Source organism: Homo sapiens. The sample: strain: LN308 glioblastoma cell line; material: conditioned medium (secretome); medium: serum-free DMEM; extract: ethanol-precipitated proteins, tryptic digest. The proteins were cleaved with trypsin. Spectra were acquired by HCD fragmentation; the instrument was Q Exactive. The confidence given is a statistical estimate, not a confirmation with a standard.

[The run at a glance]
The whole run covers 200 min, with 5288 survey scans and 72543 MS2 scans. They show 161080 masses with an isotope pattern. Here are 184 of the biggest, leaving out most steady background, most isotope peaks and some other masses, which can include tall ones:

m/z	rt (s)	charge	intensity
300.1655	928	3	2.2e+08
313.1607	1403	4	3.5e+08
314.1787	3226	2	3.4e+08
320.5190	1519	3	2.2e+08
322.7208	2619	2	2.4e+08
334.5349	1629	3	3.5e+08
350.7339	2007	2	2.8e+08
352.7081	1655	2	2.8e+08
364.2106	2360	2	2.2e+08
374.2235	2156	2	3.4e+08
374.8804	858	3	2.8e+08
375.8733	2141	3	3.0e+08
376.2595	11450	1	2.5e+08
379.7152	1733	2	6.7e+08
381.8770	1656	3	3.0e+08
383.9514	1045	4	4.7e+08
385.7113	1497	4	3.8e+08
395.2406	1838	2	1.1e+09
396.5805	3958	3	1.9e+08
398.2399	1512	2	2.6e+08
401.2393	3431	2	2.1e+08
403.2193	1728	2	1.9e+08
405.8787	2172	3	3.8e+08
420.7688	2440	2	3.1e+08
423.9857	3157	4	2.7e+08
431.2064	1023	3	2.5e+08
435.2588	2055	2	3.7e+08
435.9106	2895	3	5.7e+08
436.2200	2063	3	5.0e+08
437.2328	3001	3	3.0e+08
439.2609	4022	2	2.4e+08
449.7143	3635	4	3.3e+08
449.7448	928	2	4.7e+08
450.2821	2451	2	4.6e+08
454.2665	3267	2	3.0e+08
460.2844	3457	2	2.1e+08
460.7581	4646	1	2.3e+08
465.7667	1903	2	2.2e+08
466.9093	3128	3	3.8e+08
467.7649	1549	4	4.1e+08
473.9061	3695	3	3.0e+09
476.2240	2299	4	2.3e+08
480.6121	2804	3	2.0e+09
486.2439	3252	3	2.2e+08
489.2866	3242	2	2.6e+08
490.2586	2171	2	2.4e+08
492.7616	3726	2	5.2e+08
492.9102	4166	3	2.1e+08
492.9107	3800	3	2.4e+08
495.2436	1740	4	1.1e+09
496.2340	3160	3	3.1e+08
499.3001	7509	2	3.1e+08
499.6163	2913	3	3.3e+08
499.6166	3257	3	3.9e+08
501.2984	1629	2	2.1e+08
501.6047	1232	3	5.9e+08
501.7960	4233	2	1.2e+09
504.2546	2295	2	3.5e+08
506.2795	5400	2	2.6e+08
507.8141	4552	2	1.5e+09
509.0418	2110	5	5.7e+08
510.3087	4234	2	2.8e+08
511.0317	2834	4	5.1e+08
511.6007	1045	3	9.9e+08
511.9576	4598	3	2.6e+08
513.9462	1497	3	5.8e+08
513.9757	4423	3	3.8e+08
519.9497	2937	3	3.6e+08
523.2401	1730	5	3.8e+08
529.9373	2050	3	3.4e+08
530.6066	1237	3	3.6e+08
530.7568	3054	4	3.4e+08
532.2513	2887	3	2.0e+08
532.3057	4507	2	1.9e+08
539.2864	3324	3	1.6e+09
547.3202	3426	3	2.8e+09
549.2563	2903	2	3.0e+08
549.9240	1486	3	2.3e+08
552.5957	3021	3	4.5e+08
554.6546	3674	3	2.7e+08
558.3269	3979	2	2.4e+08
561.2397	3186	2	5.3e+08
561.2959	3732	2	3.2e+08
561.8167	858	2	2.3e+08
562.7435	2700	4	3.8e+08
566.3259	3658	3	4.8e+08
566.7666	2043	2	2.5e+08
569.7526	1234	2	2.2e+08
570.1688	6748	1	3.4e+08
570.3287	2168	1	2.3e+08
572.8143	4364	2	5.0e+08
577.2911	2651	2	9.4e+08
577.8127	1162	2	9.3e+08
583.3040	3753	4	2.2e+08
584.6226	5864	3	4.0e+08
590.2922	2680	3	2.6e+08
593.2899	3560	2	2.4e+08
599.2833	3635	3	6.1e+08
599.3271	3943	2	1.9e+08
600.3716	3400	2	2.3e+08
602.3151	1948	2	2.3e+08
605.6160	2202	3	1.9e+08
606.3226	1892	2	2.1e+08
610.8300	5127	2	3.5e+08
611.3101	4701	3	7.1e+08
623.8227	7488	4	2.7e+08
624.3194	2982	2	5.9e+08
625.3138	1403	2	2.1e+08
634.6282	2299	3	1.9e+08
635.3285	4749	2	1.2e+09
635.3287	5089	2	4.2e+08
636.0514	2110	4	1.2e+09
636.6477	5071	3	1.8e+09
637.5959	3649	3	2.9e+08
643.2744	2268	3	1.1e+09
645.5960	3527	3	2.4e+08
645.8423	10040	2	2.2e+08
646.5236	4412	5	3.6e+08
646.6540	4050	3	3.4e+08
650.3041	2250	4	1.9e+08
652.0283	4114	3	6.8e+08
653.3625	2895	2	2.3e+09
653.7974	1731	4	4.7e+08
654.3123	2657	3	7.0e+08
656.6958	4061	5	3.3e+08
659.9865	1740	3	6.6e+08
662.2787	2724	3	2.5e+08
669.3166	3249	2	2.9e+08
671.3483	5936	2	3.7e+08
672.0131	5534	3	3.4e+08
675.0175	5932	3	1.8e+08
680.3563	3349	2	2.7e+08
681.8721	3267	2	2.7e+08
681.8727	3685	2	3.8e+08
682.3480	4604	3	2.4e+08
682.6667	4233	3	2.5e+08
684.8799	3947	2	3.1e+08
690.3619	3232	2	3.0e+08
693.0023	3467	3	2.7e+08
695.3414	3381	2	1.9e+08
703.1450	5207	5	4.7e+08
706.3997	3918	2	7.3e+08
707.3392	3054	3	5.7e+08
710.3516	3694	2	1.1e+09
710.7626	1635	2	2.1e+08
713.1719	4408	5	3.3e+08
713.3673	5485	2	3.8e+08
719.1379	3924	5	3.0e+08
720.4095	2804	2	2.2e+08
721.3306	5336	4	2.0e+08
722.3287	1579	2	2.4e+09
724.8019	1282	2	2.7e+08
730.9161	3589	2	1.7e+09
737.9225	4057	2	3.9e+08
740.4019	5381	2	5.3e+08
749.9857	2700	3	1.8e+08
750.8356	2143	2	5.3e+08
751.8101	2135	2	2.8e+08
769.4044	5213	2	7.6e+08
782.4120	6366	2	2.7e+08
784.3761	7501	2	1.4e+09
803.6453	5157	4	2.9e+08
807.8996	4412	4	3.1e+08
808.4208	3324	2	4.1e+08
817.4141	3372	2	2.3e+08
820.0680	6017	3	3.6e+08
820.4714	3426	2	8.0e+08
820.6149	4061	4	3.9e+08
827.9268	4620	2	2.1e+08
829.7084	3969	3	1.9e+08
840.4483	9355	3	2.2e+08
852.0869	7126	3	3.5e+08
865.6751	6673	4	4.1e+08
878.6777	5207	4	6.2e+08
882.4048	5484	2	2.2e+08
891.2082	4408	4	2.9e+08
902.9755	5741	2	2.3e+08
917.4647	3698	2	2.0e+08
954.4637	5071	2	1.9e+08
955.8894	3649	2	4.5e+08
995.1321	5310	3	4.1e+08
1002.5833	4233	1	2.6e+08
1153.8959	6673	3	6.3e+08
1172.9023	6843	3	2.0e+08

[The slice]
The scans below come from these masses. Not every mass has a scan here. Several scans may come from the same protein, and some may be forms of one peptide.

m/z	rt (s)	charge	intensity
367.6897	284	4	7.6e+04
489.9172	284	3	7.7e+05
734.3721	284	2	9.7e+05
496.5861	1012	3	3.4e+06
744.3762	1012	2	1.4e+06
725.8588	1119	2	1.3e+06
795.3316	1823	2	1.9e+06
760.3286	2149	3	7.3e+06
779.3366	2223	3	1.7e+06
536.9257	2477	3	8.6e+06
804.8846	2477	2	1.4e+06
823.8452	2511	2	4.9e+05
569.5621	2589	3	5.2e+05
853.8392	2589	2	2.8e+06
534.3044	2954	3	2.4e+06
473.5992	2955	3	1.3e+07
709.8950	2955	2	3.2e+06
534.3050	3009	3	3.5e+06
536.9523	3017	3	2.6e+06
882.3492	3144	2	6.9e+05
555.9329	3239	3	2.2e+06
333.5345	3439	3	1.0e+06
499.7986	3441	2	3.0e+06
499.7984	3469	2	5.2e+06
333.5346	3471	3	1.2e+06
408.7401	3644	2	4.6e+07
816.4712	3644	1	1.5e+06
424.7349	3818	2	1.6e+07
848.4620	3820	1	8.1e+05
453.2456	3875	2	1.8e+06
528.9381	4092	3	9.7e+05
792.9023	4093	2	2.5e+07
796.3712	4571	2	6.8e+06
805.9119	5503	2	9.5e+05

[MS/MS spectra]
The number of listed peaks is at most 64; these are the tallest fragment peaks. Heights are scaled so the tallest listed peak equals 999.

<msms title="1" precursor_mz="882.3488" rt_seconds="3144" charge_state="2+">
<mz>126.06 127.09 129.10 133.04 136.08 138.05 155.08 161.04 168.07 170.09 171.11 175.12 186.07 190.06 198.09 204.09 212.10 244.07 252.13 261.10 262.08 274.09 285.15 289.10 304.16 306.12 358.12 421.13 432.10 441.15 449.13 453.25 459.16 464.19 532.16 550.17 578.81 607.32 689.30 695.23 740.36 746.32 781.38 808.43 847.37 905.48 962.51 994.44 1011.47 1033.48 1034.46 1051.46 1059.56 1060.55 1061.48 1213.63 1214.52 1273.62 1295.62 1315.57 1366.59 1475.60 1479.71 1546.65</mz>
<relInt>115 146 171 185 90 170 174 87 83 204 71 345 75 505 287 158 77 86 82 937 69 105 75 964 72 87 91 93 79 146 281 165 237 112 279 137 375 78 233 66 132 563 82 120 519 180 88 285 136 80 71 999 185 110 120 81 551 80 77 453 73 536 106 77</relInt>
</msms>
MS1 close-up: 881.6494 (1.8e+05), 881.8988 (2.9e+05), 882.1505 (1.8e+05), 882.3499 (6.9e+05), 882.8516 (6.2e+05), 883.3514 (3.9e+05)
Possible identities:
#1 (cam)-C(cam)AC(cam)TYGFTGPQC(cam)ER (likely, 65%)
#2 something unlisted (unlikely, 35%)
Assignments: 1051.46: y9, 289.10: b2, 261.10: a2, 746.32: y6, 1214.52: y10, 1475.60: y12, 847.37: y7, 190.06: a1, 1315.57: y11, 175.12: y1, 994.44: y8, 449.13: b3, 532.16: b4-H2O, 689.30: y5, 133.04: Imm-C(cam), 155.08: int. GP, 127.09: int. GP-CO, 550.17: b4, 464.19: y3, 421.13: a3, 136.08: Imm-Y, 244.07: int. C(cam)T-H2O, 1546.65: y13, 304.16: y2, 262.08: int. C(cam)T, 695.23: b5-H2O

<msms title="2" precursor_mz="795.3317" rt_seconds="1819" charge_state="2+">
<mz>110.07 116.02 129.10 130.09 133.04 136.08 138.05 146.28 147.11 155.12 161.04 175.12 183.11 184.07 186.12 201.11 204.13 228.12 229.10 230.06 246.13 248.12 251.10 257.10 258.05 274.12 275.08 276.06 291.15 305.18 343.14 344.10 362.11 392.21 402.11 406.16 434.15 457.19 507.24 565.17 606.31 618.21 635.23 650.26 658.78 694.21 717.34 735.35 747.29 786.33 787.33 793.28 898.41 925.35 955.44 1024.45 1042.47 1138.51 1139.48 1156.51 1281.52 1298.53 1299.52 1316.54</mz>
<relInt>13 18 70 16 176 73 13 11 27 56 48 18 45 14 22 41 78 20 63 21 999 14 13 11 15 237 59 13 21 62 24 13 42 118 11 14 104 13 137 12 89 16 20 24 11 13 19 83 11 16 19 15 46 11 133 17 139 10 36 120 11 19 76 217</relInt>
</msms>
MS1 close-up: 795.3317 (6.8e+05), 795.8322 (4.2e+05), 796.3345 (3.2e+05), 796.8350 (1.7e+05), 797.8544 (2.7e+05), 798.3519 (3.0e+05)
Possible identities:
#1 C(cam)IC(cam)NSGYEVDSTGK (confident, 99%)
Assignments: 246.13: a2, 274.12: b2, 1316.54: y12, 133.04: a1, 1042.47: y10, 507.24: y5, 955.44: y9, 1156.51: y11, 392.21: y4, 434.15: b3, 606.31: y6, 735.35: y7, 204.13: y2, 1299.52: y12-NH3, 136.08: Imm-Y, 129.10: y1-H2O, 305.18: y3, 275.08: int. C(cam)N, 898.41: y8, 362.11: int. C(cam)NS, 1139.48: y11-NH3, 147.11: y1, 650.26: y12-NH3(2+), 186.12: y2-H2O, 635.23: b5, 1298.53: y12-H2O, 717.34: y7-H2O, 1024.45: y10-H2O, 130.09: y1-NH3, 786.33: precursor-H2O(2+), 406.16: a3, 344.10: int. C(cam)NS-H2O, 658.78: y12(2+), 1138.51: y11-H2O

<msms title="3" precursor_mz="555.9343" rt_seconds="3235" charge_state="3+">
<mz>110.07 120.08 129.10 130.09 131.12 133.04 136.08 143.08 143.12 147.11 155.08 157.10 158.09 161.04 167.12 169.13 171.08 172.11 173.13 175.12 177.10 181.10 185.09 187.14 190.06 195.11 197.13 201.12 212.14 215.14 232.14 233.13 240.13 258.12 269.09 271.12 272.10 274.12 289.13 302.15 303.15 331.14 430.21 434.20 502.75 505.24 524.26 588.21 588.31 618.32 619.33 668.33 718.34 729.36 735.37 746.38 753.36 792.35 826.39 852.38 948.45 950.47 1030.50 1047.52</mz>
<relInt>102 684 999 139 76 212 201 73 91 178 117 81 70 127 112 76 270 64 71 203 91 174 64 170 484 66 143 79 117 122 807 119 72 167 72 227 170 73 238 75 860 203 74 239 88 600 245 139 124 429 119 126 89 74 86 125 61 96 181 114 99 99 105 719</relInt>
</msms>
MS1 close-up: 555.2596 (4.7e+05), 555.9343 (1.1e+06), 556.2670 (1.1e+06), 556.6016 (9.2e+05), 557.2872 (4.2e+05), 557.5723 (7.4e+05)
Possible identities:
#1 (cam)-C(cam)IC(cam)KPGFQLASDGR (likely, 70%)
#2 something unlisted (unlikely, 30%)
Assignments: 303.15: a2, 232.14: y2, 1047.52: y10, 120.08: Imm-F, 505.24: y5, 190.06: a1, 618.32: y6, 524.26: y10(2+), 434.20: y4, 289.13: int. C(cam)K, 133.04: Imm-C(cam), 331.14: b2, 175.12: y1, 668.33: y12(2+), 746.38: y7, 588.31: y11(2+), 155.08: int. PG, 1030.50: y10-NH3, 950.47: y9, 302.15: int. PGF, 729.36: y7-NH3, 430.21: int. PGFQ, 274.12: int. IC(cam), 158.09: y1-NH3

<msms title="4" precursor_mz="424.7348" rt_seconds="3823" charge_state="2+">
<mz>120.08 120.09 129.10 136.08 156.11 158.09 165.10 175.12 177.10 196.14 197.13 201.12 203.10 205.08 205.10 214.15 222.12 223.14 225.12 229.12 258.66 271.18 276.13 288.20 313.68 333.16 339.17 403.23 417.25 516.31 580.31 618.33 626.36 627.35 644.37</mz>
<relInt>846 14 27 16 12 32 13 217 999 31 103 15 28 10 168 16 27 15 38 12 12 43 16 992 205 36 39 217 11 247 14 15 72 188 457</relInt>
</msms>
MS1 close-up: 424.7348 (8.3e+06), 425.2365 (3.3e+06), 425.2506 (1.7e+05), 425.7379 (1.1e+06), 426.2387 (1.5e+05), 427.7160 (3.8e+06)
Possible identities:
#1 GFQLDLR (confident, 99%)
Assignments: 177.10: a2, 288.20: y2, 120.08: Imm-F, 644.37: y5, 516.31: y4, 403.23: y3, 175.12: y1, 313.68: y5-H2O(2+), 627.35: y5-NH3, 205.10: b2, 626.36: y5-H2O, 271.18: y2-NH3, 333.16: b3, 158.09: y1-NH3, 276.13: int. FQ, 201.12: int. LD-CO, 258.66: y4(2+), 229.12: int. LD

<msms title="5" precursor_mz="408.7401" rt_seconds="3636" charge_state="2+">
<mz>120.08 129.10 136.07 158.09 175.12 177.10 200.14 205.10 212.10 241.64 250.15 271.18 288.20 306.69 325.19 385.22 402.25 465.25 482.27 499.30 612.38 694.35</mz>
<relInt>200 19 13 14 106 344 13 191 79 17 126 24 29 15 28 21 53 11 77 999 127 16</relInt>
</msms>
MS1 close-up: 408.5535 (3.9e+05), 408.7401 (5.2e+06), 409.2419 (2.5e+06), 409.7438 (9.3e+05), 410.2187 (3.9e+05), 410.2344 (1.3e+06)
Possible identities:
#1 GFIPNIR (confident, 99%)
Assignments: 499.30: y4, 177.10: a2, 120.08: Imm-F, 205.10: b2, 612.38: y5, 250.15: y4(2+), 175.12: y1, 212.10: int. PN, 482.27: y4-NH3, 402.25: y3, 288.20: y2, 325.19: int. IPN, 271.18: y2-NH3, 385.22: y3-NH3, 241.64: y4-NH3(2+), 306.69: y5(2+), 158.09: y1-NH3

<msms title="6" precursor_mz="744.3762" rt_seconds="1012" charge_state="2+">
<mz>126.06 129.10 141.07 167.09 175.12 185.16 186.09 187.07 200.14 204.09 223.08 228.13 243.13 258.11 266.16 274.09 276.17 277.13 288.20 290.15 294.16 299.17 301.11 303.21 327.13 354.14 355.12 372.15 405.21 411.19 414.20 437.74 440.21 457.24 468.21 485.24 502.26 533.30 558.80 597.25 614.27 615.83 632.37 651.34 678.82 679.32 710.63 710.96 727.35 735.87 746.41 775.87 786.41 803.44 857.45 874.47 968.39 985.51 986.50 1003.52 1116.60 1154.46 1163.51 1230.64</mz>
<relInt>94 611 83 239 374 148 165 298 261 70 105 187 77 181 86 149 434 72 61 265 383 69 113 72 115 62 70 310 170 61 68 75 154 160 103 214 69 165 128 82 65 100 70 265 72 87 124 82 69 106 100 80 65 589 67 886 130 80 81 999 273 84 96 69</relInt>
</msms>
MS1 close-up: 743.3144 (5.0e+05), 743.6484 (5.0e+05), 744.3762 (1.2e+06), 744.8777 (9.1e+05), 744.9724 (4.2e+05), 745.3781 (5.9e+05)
Possible identities:
#1 ADANLEAGNVKETR (confident, 99%)
Assignments: 1003.52: y9, 874.47: y8, 803.44: y7, 276.17: y2, 175.12: y1, 372.15: b4, 187.07: b2, 1116.60: y10, 651.34: y12(2+), 200.14: int. NL-CO, 485.24: b5, 228.13: int. NL, 258.11: b3, 405.21: y3, 533.30: y4, 186.09: int. AN, 457.24: a5, 558.80: y10(2+), 301.11: int. DAN, 735.87: precursor-NH3(2+), 468.21: b5-NH3, 615.83: y11(2+), 746.41: y6, 597.25: b6-NH3, 985.51: y9-H2O, 243.13: int. LE, 437.74: y8(2+), 632.37: y5, 355.12: b4-NH3, 502.26: y9(2+), 299.17: int. ANL, 1230.64: y11, 414.20: int. DANL, 857.45: y8-NH3, 786.41: y7-NH3, 614.27: b6, 354.14: b4-H2O

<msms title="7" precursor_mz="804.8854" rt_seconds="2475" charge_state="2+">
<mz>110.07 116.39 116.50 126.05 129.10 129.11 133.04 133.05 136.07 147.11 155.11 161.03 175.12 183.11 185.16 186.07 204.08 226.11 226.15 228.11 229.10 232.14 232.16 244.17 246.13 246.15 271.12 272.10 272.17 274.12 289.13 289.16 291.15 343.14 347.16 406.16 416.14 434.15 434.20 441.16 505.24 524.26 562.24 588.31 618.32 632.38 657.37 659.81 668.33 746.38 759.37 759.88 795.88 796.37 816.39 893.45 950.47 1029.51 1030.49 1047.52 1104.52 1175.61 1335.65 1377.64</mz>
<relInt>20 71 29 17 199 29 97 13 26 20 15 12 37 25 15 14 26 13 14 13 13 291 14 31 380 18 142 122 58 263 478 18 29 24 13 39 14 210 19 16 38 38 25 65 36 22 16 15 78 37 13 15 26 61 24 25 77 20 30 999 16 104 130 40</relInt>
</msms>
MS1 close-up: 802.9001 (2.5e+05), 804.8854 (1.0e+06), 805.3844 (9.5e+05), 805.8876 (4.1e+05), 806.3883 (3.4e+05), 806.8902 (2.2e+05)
Possible identities:
#1 C(cam)IC(cam)KPGFQLASDGR (confident, 99%)
Assignments: 1047.52: y10, 289.13: int. C(cam)K, 246.13: a2, 232.14: y2, 274.12: b2, 434.15: b3, 1335.65: y12, 1175.61: y11, 133.04: a1, 668.33: y12(2+), 950.47: y9, 588.31: y11(2+), 796.37: precursor-NH3(2+), 406.16: a3, 524.26: y10(2+), 505.24: y5, 746.38: y7, 175.12: y1, 618.32: y6, 1030.49: y10-NH3, 795.88: precursor-H2O(2+), 893.45: y8, 562.24: b4, 1029.51: y10-H2O, 434.20: y4, 1104.52: b9, 659.81: y12-NH3(2+), 416.14: b3-H2O, 347.16: y3

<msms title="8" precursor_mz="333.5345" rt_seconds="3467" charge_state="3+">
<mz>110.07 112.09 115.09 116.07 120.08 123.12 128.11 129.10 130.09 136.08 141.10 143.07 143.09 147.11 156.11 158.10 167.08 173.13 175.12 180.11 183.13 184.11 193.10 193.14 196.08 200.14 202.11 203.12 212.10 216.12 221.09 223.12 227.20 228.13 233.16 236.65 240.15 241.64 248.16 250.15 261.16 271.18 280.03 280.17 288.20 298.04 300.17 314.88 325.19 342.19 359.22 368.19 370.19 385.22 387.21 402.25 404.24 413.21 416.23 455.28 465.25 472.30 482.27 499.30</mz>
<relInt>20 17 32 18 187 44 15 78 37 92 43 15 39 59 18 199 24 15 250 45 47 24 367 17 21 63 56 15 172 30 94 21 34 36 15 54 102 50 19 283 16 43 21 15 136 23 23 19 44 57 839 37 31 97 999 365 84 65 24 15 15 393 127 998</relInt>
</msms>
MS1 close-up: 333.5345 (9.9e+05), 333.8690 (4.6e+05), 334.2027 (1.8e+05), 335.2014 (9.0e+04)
Relative to scan 5, the neutral mass is about 182.12 Da heavier. The peaks in common include that scan's y1, y2, y3, y4 and y4(2+). Shifted by that mass: that scan's b2 to 387.21 (b3 here).
Possible identities:
#1 (+26)-RGFIPNIR (probable, 90%)
Assignments: 387.21: b3, 499.30: y4, 359.22: a3, 402.25: y3, 250.15: y4(2+), 175.12: y1, 120.08: Imm-F, 212.10: int. PN, 288.20: y2, 482.27: y4-NH3, 240.15: b2, 385.22: y3-NH3, 200.14: int. NI-CO, 241.64: y4-NH3(2+), 183.13: b1, 325.19: int. IPN, 271.18: y2-NH3, 228.13: int. NI, 370.19: b3-NH3, 184.11: int. PN-CO, 223.12: b2-NH3, 112.09: Imm-R-NH3, 261.16: int. FI, 233.16: int. FI-CO

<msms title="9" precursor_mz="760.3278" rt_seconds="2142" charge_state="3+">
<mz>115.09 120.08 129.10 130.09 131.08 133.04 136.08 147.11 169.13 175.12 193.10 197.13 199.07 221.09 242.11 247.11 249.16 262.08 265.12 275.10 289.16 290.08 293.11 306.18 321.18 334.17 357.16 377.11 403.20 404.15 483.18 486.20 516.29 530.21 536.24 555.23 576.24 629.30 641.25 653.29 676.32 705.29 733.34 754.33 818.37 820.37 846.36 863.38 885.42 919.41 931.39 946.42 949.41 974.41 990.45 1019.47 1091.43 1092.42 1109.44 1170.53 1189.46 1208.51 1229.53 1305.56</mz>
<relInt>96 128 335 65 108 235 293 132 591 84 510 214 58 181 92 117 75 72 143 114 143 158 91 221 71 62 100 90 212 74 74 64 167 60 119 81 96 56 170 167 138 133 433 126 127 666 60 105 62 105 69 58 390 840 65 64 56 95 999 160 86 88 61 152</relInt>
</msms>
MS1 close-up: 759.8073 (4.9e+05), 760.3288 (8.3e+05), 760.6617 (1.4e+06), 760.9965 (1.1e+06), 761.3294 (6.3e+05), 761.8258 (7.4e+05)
Possible identities:
#1 GYIGTHC(cam)GQPVC(cam)ESGC(cam)LNGGR (confident, 99%)
Assignments: 1109.44: y10, 974.41: b9, 820.37: y8, 169.13: int. PV-CO, 193.10: a2, 733.34: y7, 949.41: y9, 136.08: Imm-Y, 133.04: Imm-C(cam), 306.18: a3, 197.13: int. PV, 403.20: y4, 221.09: b2, 653.29: y12(2+), 516.29: y5, 1170.53: b11, 290.08: int. C(cam)E, 1305.56: y12, 289.16: y3, 676.32: y6, 754.33: precursor-H2O(3+), 536.24: b10(2+), 357.16: int. PVC(cam), 1092.42: y10-NH3, 377.11: int. C(cam)ES, 1208.51: y11, 175.12: y1, 555.23: y10(2+), 483.18: int. HC(cam)GQ, 262.08: int. C(cam)E-CO, 486.20: int. PVC(cam)E, 334.17: b3, 846.36: b8, 946.42: a9, 629.30: b6, 1091.43: y10-H2O

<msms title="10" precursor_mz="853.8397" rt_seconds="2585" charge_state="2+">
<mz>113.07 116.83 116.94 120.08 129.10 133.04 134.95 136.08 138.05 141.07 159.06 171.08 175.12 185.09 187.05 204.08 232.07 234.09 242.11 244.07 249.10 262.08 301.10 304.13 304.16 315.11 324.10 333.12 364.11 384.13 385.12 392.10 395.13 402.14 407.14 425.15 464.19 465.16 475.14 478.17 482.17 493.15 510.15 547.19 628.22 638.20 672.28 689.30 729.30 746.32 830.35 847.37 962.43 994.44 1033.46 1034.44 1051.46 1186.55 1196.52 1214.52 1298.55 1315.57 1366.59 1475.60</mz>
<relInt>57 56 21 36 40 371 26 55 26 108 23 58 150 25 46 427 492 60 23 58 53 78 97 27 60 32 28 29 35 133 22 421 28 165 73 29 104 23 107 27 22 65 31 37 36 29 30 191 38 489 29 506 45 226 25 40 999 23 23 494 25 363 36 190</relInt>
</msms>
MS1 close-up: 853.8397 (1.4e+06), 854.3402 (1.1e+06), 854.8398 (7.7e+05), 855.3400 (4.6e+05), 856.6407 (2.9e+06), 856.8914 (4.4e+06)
Possible identities:
#1 C(cam)AC(cam)TYGFTGPQC(cam)ER (confident, 99%)
Assignments: 1051.46: y9, 847.37: y7, 1214.52: y10, 232.07: b2, 746.32: y6, 204.08: a2, 392.10: b3, 133.04: a1, 1315.57: y11, 994.44: y8, 689.30: y5, 1475.60: y12, 175.12: y1, 475.14: b4-H2O, 464.19: y3, 262.08: int. C(cam)T, 407.14: int. C(cam)TY-H2O, 493.15: b4, 304.16: y2, 234.09: int. C(cam)T-CO, 244.07: int. C(cam)T-H2O, 136.08: Imm-Y, 1034.44: y9-NH3, 729.30: y6-NH3, 120.08: Imm-F, 364.11: a3, 315.11: int. AC(cam)T-H2O, 672.28: y5-NH3, 333.12: int. AC(cam)T, 425.15: int. C(cam)TY, 638.20: b5-H2O, 1033.46: y9-H2O, 1298.55: y11-NH3, 465.16: a4, 1196.52: y10-H2O

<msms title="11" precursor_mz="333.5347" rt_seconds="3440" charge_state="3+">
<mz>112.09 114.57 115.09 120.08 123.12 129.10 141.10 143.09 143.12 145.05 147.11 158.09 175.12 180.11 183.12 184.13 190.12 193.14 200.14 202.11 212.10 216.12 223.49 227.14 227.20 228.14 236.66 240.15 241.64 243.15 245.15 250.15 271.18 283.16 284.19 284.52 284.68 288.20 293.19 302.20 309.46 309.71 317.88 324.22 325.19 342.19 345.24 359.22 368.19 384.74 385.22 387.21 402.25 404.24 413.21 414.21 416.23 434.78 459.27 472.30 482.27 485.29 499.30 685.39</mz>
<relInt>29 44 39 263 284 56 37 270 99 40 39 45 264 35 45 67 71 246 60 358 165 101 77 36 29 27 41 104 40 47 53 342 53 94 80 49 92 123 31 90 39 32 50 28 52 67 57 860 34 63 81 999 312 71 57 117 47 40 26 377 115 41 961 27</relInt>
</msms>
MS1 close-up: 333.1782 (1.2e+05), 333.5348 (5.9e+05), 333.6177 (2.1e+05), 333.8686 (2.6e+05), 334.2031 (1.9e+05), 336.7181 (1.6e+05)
The same precursor as scan 8 and at about the same time. Shared peaks include that scan's b1, b2, b3, y1, y2, y3, y4 and y4(2+).
Possible identities:
#1 (+26)-RGFIPNIR (probable, 85%)
#2 something unlisted (unlikely, 15%)
Assignments: 387.21: b3, 499.30: y4, 359.22: a3, 250.15: y4(2+), 402.25: y3, 175.12: y1, 120.08: Imm-F, 212.10: int. PN, 288.20: y2, 482.27: y4-NH3, 240.15: b2, 385.22: y3-NH3, 271.18: y2-NH3, 325.19: int. IPN, 158.09: y1-NH3, 183.12: b1, 241.64: y4-NH3(2+), 112.09: Imm-R-NH3

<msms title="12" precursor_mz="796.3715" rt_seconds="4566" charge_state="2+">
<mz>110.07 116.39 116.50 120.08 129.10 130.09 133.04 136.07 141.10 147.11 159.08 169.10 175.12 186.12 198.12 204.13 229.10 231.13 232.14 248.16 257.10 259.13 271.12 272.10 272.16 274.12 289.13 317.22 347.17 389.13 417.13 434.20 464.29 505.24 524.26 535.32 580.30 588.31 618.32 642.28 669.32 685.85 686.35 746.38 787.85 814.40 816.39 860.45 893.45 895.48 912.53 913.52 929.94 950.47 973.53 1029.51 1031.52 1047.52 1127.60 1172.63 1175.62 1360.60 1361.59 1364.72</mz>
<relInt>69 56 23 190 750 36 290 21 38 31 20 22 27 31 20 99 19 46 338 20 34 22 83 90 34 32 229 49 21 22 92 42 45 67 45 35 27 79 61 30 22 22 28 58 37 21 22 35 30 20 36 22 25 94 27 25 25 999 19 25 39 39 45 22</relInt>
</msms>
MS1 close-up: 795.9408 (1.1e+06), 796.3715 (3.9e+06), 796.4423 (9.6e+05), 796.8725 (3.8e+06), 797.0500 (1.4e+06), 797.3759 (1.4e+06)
Against scan 7, this peptide measures about 17.03 Da lighter. Recurring here: that scan's y6, y7, y8, y9, y10, y10(2+), y11 and y11(2+). Shifted by that mass: that scan's b2 to 257.10, b3 to 417.13.
Possible identities:
#1 C(pyrocam)IC(cam)KPGFQLASDGR (likely, 75%)
#2 something unlisted (unlikely, 25%)
Assignments: 1047.52: y10, 232.14: y2, 133.04: Imm-C(cam), 289.13: int. C(cam)K, 120.08: Imm-F, 950.47: y9, 417.13: b3, 588.31: y11(2+), 505.24: y5, 618.32: y6, 746.38: y7, 524.26: y10(2+), 1361.59: b12 13C, 434.20: y4, 1175.62: y11, 1360.60: b12, 787.85: precursor-NH3(2+), 272.16: int. LAS, 257.10: b2, 274.12: int. IC(cam), 893.45: y8, 642.28: b5, 175.12: y1, 1029.51: y10-H2O, 389.13: a3, 347.17: y3, 159.08: int. AS, 229.10: a2

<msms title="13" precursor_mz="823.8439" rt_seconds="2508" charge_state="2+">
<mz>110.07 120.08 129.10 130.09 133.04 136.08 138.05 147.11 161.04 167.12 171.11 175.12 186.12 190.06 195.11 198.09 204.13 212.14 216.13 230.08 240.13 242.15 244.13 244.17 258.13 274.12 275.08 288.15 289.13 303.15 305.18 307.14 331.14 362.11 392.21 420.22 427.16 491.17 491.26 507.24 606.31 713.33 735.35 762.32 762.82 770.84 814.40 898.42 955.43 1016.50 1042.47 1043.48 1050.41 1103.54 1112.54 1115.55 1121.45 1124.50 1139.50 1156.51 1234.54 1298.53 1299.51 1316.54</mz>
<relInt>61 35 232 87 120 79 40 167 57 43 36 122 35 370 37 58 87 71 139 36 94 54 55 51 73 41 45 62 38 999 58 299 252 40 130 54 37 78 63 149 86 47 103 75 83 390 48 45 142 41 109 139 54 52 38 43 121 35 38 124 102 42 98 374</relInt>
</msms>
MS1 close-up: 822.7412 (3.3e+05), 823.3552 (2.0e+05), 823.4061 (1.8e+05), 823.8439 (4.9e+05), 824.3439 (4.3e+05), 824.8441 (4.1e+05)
Possible identities:
#1 (cam)-C(cam)IC(cam)NSGYEVDSTGK (possible, 40%)
#2 something unlisted (possible, 60%)
Assignments: 303.15: a2, 1316.54: y12, 190.06: a1, 331.14: b2, 129.10: y1-H2O, 147.11: y1, 507.24: y5, 955.43: y9, 1043.48: y10 13C, 392.21: y4, 1156.51: y11, 133.04: Imm-C(cam), 1042.47: y10, 735.35: y7, 1299.51: y12-NH3, 130.09: y1-NH3, 204.13: y2, 606.31: y6, 136.08: Imm-Y, 491.17: b3, 288.15: y3-NH3, 305.18: y3, 275.08: int. C(cam)N, 1298.53: y12-H2O, 274.12: int. IC(cam), 362.11: int. C(cam)NS, 186.12: y2-H2O

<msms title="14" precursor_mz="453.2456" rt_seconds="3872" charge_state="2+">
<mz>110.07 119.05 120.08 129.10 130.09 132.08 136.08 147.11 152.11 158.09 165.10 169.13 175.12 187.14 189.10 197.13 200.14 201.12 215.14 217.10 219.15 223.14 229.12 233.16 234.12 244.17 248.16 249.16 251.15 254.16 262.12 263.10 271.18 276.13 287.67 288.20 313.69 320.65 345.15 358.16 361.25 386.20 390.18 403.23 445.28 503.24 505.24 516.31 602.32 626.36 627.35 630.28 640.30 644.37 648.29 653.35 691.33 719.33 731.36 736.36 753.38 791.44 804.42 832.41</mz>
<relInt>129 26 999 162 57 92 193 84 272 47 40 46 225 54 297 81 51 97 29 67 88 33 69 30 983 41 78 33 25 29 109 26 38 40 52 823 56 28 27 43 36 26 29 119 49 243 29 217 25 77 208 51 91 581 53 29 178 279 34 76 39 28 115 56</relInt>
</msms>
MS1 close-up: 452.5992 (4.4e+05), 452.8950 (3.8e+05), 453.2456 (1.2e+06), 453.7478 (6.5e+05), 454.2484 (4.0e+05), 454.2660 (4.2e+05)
Compared with scan 4, the neutral mass is about 57.02 Da heavier. The peaks in common include scan 4's y1, y2, y3, y4 and y5. Shifted by that mass: that scan's b2 to 262.12, b3 to 390.18.
Possible identities:
#1 (cam)-GFQLDLR (probable, 85%)
#2 something unlisted (unlikely, 15%)
Assignments: 120.08: Imm-F, 234.12: a2, 288.20: y2, 644.37: y5, 175.12: y1, 516.31: y4, 627.35: y5-NH3, 403.23: y3, 262.12: b2, 201.12: int. LD-CO, 626.36: y5-H2O, 229.12: int. LD, 313.69: y5-H2O(2+), 158.09: y1-NH3, 276.13: int. FQ, 271.18: y2-NH3, 390.18: b3, 791.44: y6, 386.20: y3-NH3

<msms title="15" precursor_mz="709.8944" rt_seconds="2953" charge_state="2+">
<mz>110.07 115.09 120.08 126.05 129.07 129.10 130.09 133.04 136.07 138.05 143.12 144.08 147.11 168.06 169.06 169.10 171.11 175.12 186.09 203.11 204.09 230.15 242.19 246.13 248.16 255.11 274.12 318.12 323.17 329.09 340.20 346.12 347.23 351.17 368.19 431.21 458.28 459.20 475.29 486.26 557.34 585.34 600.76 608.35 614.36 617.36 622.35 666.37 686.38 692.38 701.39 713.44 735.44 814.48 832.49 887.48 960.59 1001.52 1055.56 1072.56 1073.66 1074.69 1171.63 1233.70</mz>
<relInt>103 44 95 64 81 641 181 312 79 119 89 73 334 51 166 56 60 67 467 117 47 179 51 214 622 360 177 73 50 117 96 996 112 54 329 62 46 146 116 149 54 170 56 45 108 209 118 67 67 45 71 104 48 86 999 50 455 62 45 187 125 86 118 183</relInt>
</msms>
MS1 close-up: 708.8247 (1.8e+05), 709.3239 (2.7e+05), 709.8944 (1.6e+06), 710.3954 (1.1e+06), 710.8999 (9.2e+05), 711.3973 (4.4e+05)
Possible identities:
#1 GQC(cam)IKPLFGAVTK (confident, 99%)
Assignments: 832.49: y8, 346.12: b3, 129.10: y1-H2O, 248.16: y2, 186.09: b2, 960.59: y9, 147.11: y1, 133.04: Imm-C(cam), 246.13: int. C(cam)I-CO, 617.36: y11(2+), 1072.56: b10, 1233.70: y11, 130.09: y1-NH3, 230.15: y2-H2O, 274.12: int. C(cam)I, 585.34: int. PLFGAV, 169.06: b2-NH3, 459.20: b4, 622.35: y6, 1171.63: b11, 329.09: b3-NH3, 475.29: y5, 347.23: y3, 120.08: Imm-F, 143.12: int. AV-CO, 814.48: y8-H2O, 129.07: int. GA, 318.12: a3, 1001.52: b9, 431.21: a4, 171.11: int. AV, 242.19: int. IK, 735.44: y7, 608.35: y11-H2O(2+)

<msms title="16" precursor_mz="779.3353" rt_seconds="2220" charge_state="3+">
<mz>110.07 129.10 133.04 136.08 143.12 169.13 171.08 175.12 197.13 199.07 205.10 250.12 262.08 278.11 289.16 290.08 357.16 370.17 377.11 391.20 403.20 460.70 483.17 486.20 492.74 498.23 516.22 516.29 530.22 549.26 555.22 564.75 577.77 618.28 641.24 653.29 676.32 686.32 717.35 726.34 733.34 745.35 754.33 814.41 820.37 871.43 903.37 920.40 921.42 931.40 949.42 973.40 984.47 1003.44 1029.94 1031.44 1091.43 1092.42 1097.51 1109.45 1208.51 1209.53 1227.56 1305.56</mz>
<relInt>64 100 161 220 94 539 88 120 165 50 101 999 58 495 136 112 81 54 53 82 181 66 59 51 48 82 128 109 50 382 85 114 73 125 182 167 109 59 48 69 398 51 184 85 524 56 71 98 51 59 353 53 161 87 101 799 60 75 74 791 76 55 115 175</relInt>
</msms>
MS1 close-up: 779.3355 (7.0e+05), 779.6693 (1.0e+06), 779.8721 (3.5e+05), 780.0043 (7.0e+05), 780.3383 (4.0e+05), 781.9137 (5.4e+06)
Against scan 9, the neutral mass is about 57.02 Da heavier. Shared peaks include scan 9's y7, y8, y9, y10, y10(2+), y11, y12 and y12(2+). Moved by the same mass: that scan's b2 to 278.11, b3 to 391.20, b6 to 686.32, b8 to 903.37, b9 to 1031.44.
Possible identities:
#1 (cam)-GYIGTHC(cam)GQPVC(cam)ESGC(cam)LNGGR (likely, 70%)
#2 something unlisted (unlikely, 30%)
Assignments: 250.12: a2, 1031.44: b9, 1109.45: y10, 169.13: int. PV-CO, 820.37: y8, 278.11: b2, 733.34: y7, 549.26: b5, 949.42: y9, 136.08: Imm-Y, 403.20: y4, 1305.56: y12, 653.29: y12(2+), 197.13: int. PV, 133.04: Imm-C(cam), 289.16: y3, 516.22: b9(2+), 175.12: y1, 1227.56: b11, 564.75: b10(2+), 290.08: int. C(cam)E, 516.29: y5, 676.32: y6, 1029.94: y19(2+), 1003.44: a9, 555.22: y10(2+), 391.20: b3, 357.16: int. PVC(cam), 1208.51: y11, 1092.42: y10-NH3, 903.37: b8, 110.07: Imm-H, 1091.43: y10-H2O, 483.17: int. HC(cam)GQ, 931.40: y9-H2O, 686.32: b6, 262.08: int. C(cam)E-CO, 377.11: int. C(cam)ES, 973.40: y18(2+), 486.20: int. PVC(cam)E

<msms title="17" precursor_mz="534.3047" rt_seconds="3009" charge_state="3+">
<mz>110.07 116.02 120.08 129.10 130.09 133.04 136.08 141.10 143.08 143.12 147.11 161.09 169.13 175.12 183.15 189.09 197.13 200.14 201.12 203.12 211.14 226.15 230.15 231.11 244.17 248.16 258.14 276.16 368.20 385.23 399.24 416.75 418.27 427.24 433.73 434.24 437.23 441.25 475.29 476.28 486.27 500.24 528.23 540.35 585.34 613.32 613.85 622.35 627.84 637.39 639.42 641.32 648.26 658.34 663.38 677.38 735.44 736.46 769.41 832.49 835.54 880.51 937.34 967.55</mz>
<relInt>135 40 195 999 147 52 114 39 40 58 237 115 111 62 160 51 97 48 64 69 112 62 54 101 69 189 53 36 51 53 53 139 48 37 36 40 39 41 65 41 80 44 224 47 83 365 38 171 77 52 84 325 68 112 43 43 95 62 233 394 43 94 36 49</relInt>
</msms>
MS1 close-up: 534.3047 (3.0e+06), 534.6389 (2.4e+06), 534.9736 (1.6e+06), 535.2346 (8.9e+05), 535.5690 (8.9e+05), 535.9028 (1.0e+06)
Relative to scan 15, this peptide measures about 182.12 Da heavier. The peaks in common include that scan's y1, y2, y5, y6, y7 and y8. Moved by the same mass: that scan's b2 to 368.20 (b3 here), b3 to 528.23 (b4 here), b4 to 641.32 (b5 here).
Possible identities:
#1 (+26)-RGQC(cam)IKPLFGAVTK (likely, 80%)
#2 something unlisted (unlikely, 20%)
Assignments: 129.10: y1-H2O, 832.49: y8, 613.32: a5, 641.32: b5, 147.11: y1, 769.41: b6, 528.23: b4, 120.08: Imm-F, 248.16: y2, 622.35: y6, 130.09: y1-NH3, 416.75: y8(2+), 735.44: y7, 585.34: int. PLFGAV, 486.27: int. PLFGA, 627.84: b11(2+), 475.29: y5, 201.12: y4-NH3(2+), 230.15: y2-H2O, 133.04: Imm-C(cam), 368.20: b3, 418.27: y4, 677.38: b12(2+), 434.24: b7(2+) 13C, 433.73: b7(2+)

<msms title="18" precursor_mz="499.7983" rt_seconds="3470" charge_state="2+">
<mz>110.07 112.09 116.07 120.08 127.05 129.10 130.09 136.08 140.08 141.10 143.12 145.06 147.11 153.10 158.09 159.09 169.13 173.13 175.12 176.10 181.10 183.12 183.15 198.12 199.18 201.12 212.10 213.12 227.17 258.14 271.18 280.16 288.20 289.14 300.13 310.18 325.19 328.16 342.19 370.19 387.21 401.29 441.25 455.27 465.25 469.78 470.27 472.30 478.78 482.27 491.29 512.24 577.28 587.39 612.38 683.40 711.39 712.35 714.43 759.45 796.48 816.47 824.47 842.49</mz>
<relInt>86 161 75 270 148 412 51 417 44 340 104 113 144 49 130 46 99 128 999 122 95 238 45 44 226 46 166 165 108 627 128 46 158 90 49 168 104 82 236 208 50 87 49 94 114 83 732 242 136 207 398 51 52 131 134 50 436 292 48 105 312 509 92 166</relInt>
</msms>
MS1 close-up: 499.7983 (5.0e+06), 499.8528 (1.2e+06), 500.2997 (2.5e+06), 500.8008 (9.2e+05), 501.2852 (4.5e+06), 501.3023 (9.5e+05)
The same neutral mass as scan 11, at another charge and at about the same time. The peaks in common include scan 11's b1, b3, y1 and y2.
Possible identities:
#1 (+26)-RGFIPNIR (probable, 90%)
Assignments: 175.12: y1, 816.47: y7, 711.39: b6, 491.29: precursor-NH3(2+), 796.48: a7, 120.08: Imm-F, 183.12: b1, 370.19: b3-NH3, 482.27: y4-NH3, 112.09: Imm-R-NH3, 288.20: y2, 612.38: y5, 158.09: y1-NH3, 271.18: y2-NH3, 759.45: y6, 325.19: int. IPN, 824.47: b7, 683.40: a6, 387.21: b3

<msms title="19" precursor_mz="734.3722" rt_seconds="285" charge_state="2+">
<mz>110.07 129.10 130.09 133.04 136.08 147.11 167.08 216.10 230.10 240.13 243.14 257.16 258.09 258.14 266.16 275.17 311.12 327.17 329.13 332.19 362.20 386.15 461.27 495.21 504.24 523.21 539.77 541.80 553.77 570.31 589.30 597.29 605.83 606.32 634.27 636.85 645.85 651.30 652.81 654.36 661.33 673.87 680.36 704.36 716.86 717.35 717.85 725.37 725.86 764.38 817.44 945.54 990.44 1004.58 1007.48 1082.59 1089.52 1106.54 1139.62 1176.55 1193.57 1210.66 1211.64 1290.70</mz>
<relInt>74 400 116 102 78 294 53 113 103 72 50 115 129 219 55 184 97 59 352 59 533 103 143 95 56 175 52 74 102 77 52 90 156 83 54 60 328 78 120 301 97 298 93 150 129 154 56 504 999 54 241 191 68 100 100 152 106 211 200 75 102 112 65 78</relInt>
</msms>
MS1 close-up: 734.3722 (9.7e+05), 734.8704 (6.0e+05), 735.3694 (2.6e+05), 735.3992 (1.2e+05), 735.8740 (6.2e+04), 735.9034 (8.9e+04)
Possible identities:
#1 C(cam)PAGHKLNEVSQK (confident, 99%)
Assignments: 725.86: precursor-NH3(2+), 362.20: y3, 725.37: precursor-H2O(2+), 129.10: y1-H2O, 329.13: b3, 645.85: y12-NH3(2+), 654.36: y12(2+), 147.11: y1, 817.44: y7, 258.14: y2-NH3, 1106.54: b10, 1139.62: y10, 945.54: y8, 275.17: y2, 523.21: b5, 605.83: y11(2+), 1082.59: y9, 704.36: y6, 461.27: y4, 258.09: b2, 652.81: b12-NH3(2+), 130.09: y1-NH3, 257.16: y2-H2O, 216.10: int. SQ, 1210.66: y11, 1089.52: b10-NH3, 230.10: a2, 386.15: b4, 553.77: b10(2+), 1193.57: b11, 133.04: a1, 1007.48: b9, 311.12: b3-H2O, 661.33: b12(2+), 495.21: a5, 597.29: b11(2+), 651.30: b6, 1290.70: y12-NH3, 570.31: y10(2+), 1176.55: b11-NH3, 541.80: y9(2+), 110.07: Imm-H, 990.44: b9-NH3, 504.24: b9(2+), 266.16: int. HK, 634.27: b6-NH3, 764.38: b7

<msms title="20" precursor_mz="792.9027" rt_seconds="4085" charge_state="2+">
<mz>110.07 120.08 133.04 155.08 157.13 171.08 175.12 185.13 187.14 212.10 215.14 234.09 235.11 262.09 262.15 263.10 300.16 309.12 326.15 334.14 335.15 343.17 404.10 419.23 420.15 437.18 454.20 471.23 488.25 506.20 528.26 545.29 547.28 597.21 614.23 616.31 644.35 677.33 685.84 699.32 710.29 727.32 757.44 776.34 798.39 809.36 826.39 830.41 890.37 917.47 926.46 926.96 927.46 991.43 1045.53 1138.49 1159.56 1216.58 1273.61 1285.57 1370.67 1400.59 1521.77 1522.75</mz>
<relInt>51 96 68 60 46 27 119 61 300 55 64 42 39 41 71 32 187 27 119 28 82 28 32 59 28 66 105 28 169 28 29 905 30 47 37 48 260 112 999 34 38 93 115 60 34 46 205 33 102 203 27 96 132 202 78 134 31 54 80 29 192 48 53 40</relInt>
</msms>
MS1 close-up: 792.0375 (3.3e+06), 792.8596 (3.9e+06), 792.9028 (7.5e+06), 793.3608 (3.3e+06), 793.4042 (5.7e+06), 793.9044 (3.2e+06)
Possible identities:
#1 TLPGGNQC(cam)IVPIC(cam)R (confident, 99%)
Assignments: 685.84: y12(2+), 545.29: y4, 187.14: a2, 644.35: y5, 917.47: y7, 1370.67: y12, 175.12: y1, 326.15: int. PGGN, 757.44: y6, 677.33: y12-NH3(2+), 454.20: int. PGGNQ, 335.15: y2, 1273.61: y11, 1045.53: y8, 133.04: Imm-C(cam), 215.14: b2, 155.08: int. PG, 212.10: int. PGG, 1216.58: y10, 614.23: int. PGGNQC(cam), 1159.56: y9, 528.26: y4-NH3
Likely co-fragmented peptide: LADFFTNC(cam)QPESR [z=2] - 185.13: b2, 262.15: y2, 300.16: b3, 488.25: y4, 616.31: y5, 776.34: y6, 890.37: y7, 991.43: y8, 1138.49: y9, 1285.57: y10, 1400.59: y11

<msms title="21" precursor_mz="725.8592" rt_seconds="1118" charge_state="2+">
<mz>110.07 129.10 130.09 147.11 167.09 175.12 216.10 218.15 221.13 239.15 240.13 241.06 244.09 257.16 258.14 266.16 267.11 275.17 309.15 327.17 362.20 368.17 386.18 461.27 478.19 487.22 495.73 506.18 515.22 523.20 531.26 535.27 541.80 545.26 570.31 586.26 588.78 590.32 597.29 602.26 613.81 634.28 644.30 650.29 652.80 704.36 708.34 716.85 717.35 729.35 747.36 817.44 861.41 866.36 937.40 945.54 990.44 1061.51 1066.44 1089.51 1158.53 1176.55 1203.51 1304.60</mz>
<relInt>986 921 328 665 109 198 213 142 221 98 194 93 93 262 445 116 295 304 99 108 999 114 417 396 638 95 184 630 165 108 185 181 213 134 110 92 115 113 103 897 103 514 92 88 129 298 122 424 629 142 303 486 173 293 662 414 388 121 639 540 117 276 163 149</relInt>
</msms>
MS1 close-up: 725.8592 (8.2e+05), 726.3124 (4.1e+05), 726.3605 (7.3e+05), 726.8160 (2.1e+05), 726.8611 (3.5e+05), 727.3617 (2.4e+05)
Compared with scan 19, this peptide measures about 17.03 Da lighter. The peaks in common include that scan's y2, y3, y4, y6, y7, y8, y9(2+) and y10(2+). Moved by the same mass: that scan's b2 to 241.06, b5 to 506.18, b6 to 634.28, b7 to 747.36, b9 to 990.44.
Possible identities:
#1 C(pyrocam)PAGHKLNEVSQK (likely, 75%)
#2 something unlisted (unlikely, 25%)
Assignments: 362.20: y3, 110.07: Imm-H, 129.10: y1-H2O, 147.11: y1, 478.19: a5, 506.18: b5, 717.35: precursor-NH3(2+), 1089.51: b10, 634.28: b6, 817.44: y7, 258.14: y2-NH3, 716.85: precursor-H2O(2+), 945.54: y8, 461.27: y4, 990.44: b9, 130.09: y1-NH3, 275.17: y2, 747.36: b7, 704.36: y6, 1176.55: b11, 257.16: y2-H2O, 541.80: y9(2+), 216.10: int. SQ, 495.73: b9(2+), 861.41: b8, 1304.60: b12, 729.35: b7-H2O, 545.26: b10(2+), 652.80: b12(2+), 1061.51: a10, 1158.53: b11-H2O, 266.16: int. HK, 588.78: b11(2+), 590.32: y5, 570.31: y10(2+), 244.09: int. NE, 241.06: b2

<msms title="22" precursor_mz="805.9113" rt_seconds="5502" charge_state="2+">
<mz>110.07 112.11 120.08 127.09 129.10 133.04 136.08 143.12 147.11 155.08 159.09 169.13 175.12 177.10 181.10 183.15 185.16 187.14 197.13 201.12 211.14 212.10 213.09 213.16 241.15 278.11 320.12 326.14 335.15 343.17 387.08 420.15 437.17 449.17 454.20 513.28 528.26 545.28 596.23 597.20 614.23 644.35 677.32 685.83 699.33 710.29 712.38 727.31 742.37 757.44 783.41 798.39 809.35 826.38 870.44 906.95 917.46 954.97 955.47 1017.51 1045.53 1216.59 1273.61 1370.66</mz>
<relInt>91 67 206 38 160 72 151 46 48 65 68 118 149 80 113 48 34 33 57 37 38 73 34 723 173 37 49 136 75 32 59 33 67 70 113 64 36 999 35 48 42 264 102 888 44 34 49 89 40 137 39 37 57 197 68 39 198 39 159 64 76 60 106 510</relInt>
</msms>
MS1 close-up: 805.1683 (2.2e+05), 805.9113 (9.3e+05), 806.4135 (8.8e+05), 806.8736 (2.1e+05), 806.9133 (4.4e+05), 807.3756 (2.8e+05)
Against scan 20, the neutral mass is about 26.02 Da heavier. The peaks in common include that scan's y5, y6, y7, y8, y10, y11, y12 and y12(2+). Shifted by that mass: that scan's b2 to 241.15.
Possible identities:
#1 (+26)-TLPGGNQC(cam)IVPIC(cam)R (likely, 80%)
#2 something unlisted (unlikely, 20%)
Assignments: 545.28: y4, 685.83: y12(2+), 213.16: a2, 1370.66: y12, 644.35: y5, 917.46: y7, 241.15: b2, 175.12: y1, 757.44: y6, 326.14: int. PGGN, 169.13: int. VP-CO, 454.20: int. PGGNQ, 1273.61: y11, 677.32: b7-NH3, 1045.53: y8, 335.15: y2, 212.10: int. PGG, 133.04: Imm-C(cam), 155.08: int. PG, 1216.59: y10, 197.13: int. VP, 183.15: int. LP-CO, 742.37: y13(2+), 127.09: int. PG-CO, 211.14: int. LP, 528.26: y4-NH3

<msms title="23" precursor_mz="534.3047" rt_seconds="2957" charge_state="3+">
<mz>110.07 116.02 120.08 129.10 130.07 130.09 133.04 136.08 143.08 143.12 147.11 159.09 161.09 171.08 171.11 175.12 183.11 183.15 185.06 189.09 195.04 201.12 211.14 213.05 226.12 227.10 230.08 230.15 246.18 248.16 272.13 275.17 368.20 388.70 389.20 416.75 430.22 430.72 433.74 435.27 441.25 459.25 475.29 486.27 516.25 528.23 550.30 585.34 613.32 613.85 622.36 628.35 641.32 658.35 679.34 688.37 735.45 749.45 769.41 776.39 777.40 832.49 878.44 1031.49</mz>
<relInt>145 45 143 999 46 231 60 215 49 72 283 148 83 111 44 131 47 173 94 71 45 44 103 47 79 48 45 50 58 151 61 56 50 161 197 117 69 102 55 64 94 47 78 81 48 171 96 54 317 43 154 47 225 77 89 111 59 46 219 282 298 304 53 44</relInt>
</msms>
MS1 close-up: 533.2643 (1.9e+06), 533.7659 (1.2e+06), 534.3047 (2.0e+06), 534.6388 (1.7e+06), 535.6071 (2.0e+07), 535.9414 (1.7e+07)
Against scan 15, the neutral mass is about 182.12 Da heavier. The peaks in common include scan 15's y1, y2, y5, y6, y7 and y8. Shifted by that mass: scan 15's b2 to 368.20 (b3 here), b3 to 528.23 (b4 here), b4 to 641.32 (b5 here).
Possible identities:
#1 (+26)-RGQC(cam)IKPLFGAVTK (probable, 85%)
#2 something unlisted (unlikely, 15%)
Assignments: 129.10: y1-H2O, 613.32: a5, 832.49: y8, 147.11: y1, 130.09: y1-NH3, 641.32: b5, 769.41: b6, 528.23: b4, 622.36: y6, 248.16: y2, 120.08: Imm-F, 416.75: y8(2+), 486.27: int. PLFGA, 475.29: y5, 133.04: Imm-C(cam), 735.45: y7, 433.74: b7(2+), 585.34: int. PLFGAV, 368.20: b3, 230.15: y2-H2O, 201.12: y4-NH3(2+)

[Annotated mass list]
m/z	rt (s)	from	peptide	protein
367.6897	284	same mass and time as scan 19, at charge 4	C(cam)PAGHKLNEVSQK	FBN1
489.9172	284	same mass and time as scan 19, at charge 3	C(cam)PAGHKLNEVSQK	FBN1
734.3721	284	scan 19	C(cam)PAGHKLNEVSQK	FBN1
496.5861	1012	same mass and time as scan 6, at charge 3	ADANLEAGNVKETR	FBN1
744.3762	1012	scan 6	ADANLEAGNVKETR	FBN1
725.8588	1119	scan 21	C(pyrocam)PAGHKLNEVSQK (uncertain)	FBN1, if the peptide is right
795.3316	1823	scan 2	C(cam)IC(cam)NSGYEVDSTGK	FBN1
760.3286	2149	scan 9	GYIGTHC(cam)GQPVC(cam)ESGC(cam)LNGGR	FBN1
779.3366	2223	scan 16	(cam)-GYIGTHC(cam)GQPVC(cam)ESGC(cam)LNGGR (uncertain)	FBN1, if the peptide is right
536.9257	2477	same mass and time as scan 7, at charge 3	C(cam)IC(cam)KPGFQLASDGR	FBN1
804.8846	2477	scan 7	C(cam)IC(cam)KPGFQLASDGR	FBN1
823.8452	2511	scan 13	(cam)-C(cam)IC(cam)NSGYEVDSTGK (only a guess)	FBN1, if the peptide is right
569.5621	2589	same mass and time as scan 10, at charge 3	C(cam)AC(cam)TYGFTGPQC(cam)ER	FBN1
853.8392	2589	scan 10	C(cam)AC(cam)TYGFTGPQC(cam)ER	FBN1
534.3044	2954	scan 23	(+26)-RGQC(cam)IKPLFGAVTK	FBN1
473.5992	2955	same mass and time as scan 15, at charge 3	GQC(cam)IKPLFGAVTK	FBN1
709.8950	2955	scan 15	GQC(cam)IKPLFGAVTK	FBN1
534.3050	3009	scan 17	(+26)-RGQC(cam)IKPLFGAVTK (uncertain)	FBN1, if the peptide is right
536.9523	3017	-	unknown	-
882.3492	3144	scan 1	(cam)-C(cam)AC(cam)TYGFTGPQC(cam)ER (uncertain)	FBN1, if the peptide is right
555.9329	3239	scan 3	(cam)-C(cam)IC(cam)KPGFQLASDGR (uncertain)	FBN1, if the peptide is right
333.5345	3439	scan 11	(+26)-RGFIPNIR	FBN1 (or a close relative)
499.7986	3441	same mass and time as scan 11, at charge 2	(+26)-RGFIPNIR	FBN1 (or a close relative)
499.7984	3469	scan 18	(+26)-RGFIPNIR	FBN1 (or a close relative)
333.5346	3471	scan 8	(+26)-RGFIPNIR	FBN1 (or a close relative)
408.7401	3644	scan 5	GFIPNIR	FBN1 (or a close relative)
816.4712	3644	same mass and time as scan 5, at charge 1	GFIPNIR	FBN1 (or a close relative)
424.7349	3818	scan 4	GFQLDLR	FBN1
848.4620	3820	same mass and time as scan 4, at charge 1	GFQLDLR	FBN1
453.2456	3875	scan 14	(cam)-GFQLDLR	FBN1
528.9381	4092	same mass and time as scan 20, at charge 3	TLPGGNQC(cam)IVPIC(cam)R	FBN1 (or a close relative)
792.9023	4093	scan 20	TLPGGNQC(cam)IVPIC(cam)R	FBN1 (or a close relative)
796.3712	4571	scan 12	C(pyrocam)IC(cam)KPGFQLASDGR (uncertain)	FBN1, if the peptide is right
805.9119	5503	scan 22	(+26)-TLPGGNQC(cam)IVPIC(cam)R (uncertain)	FBN1 (or a close relative), if the peptide is right

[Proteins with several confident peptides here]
- Scans 2, 4, 5, 6, 7, 8, 9, 10, 11, 14, 15, 18, 19, 20 and 23: 12 peptides of Fibrillin-1 (FBN1, P35555). These scans cover residues 25-38, 73-86, 139-159, 166-179, 233-240, 273-285, 479-485, 596-609, 667-680 and 748-761 of its 2871 residues. 3 of the peptides could also come from a close relative. Scans 1, 3, 12, 13, 16, 17, 21 and 22 may belong here too.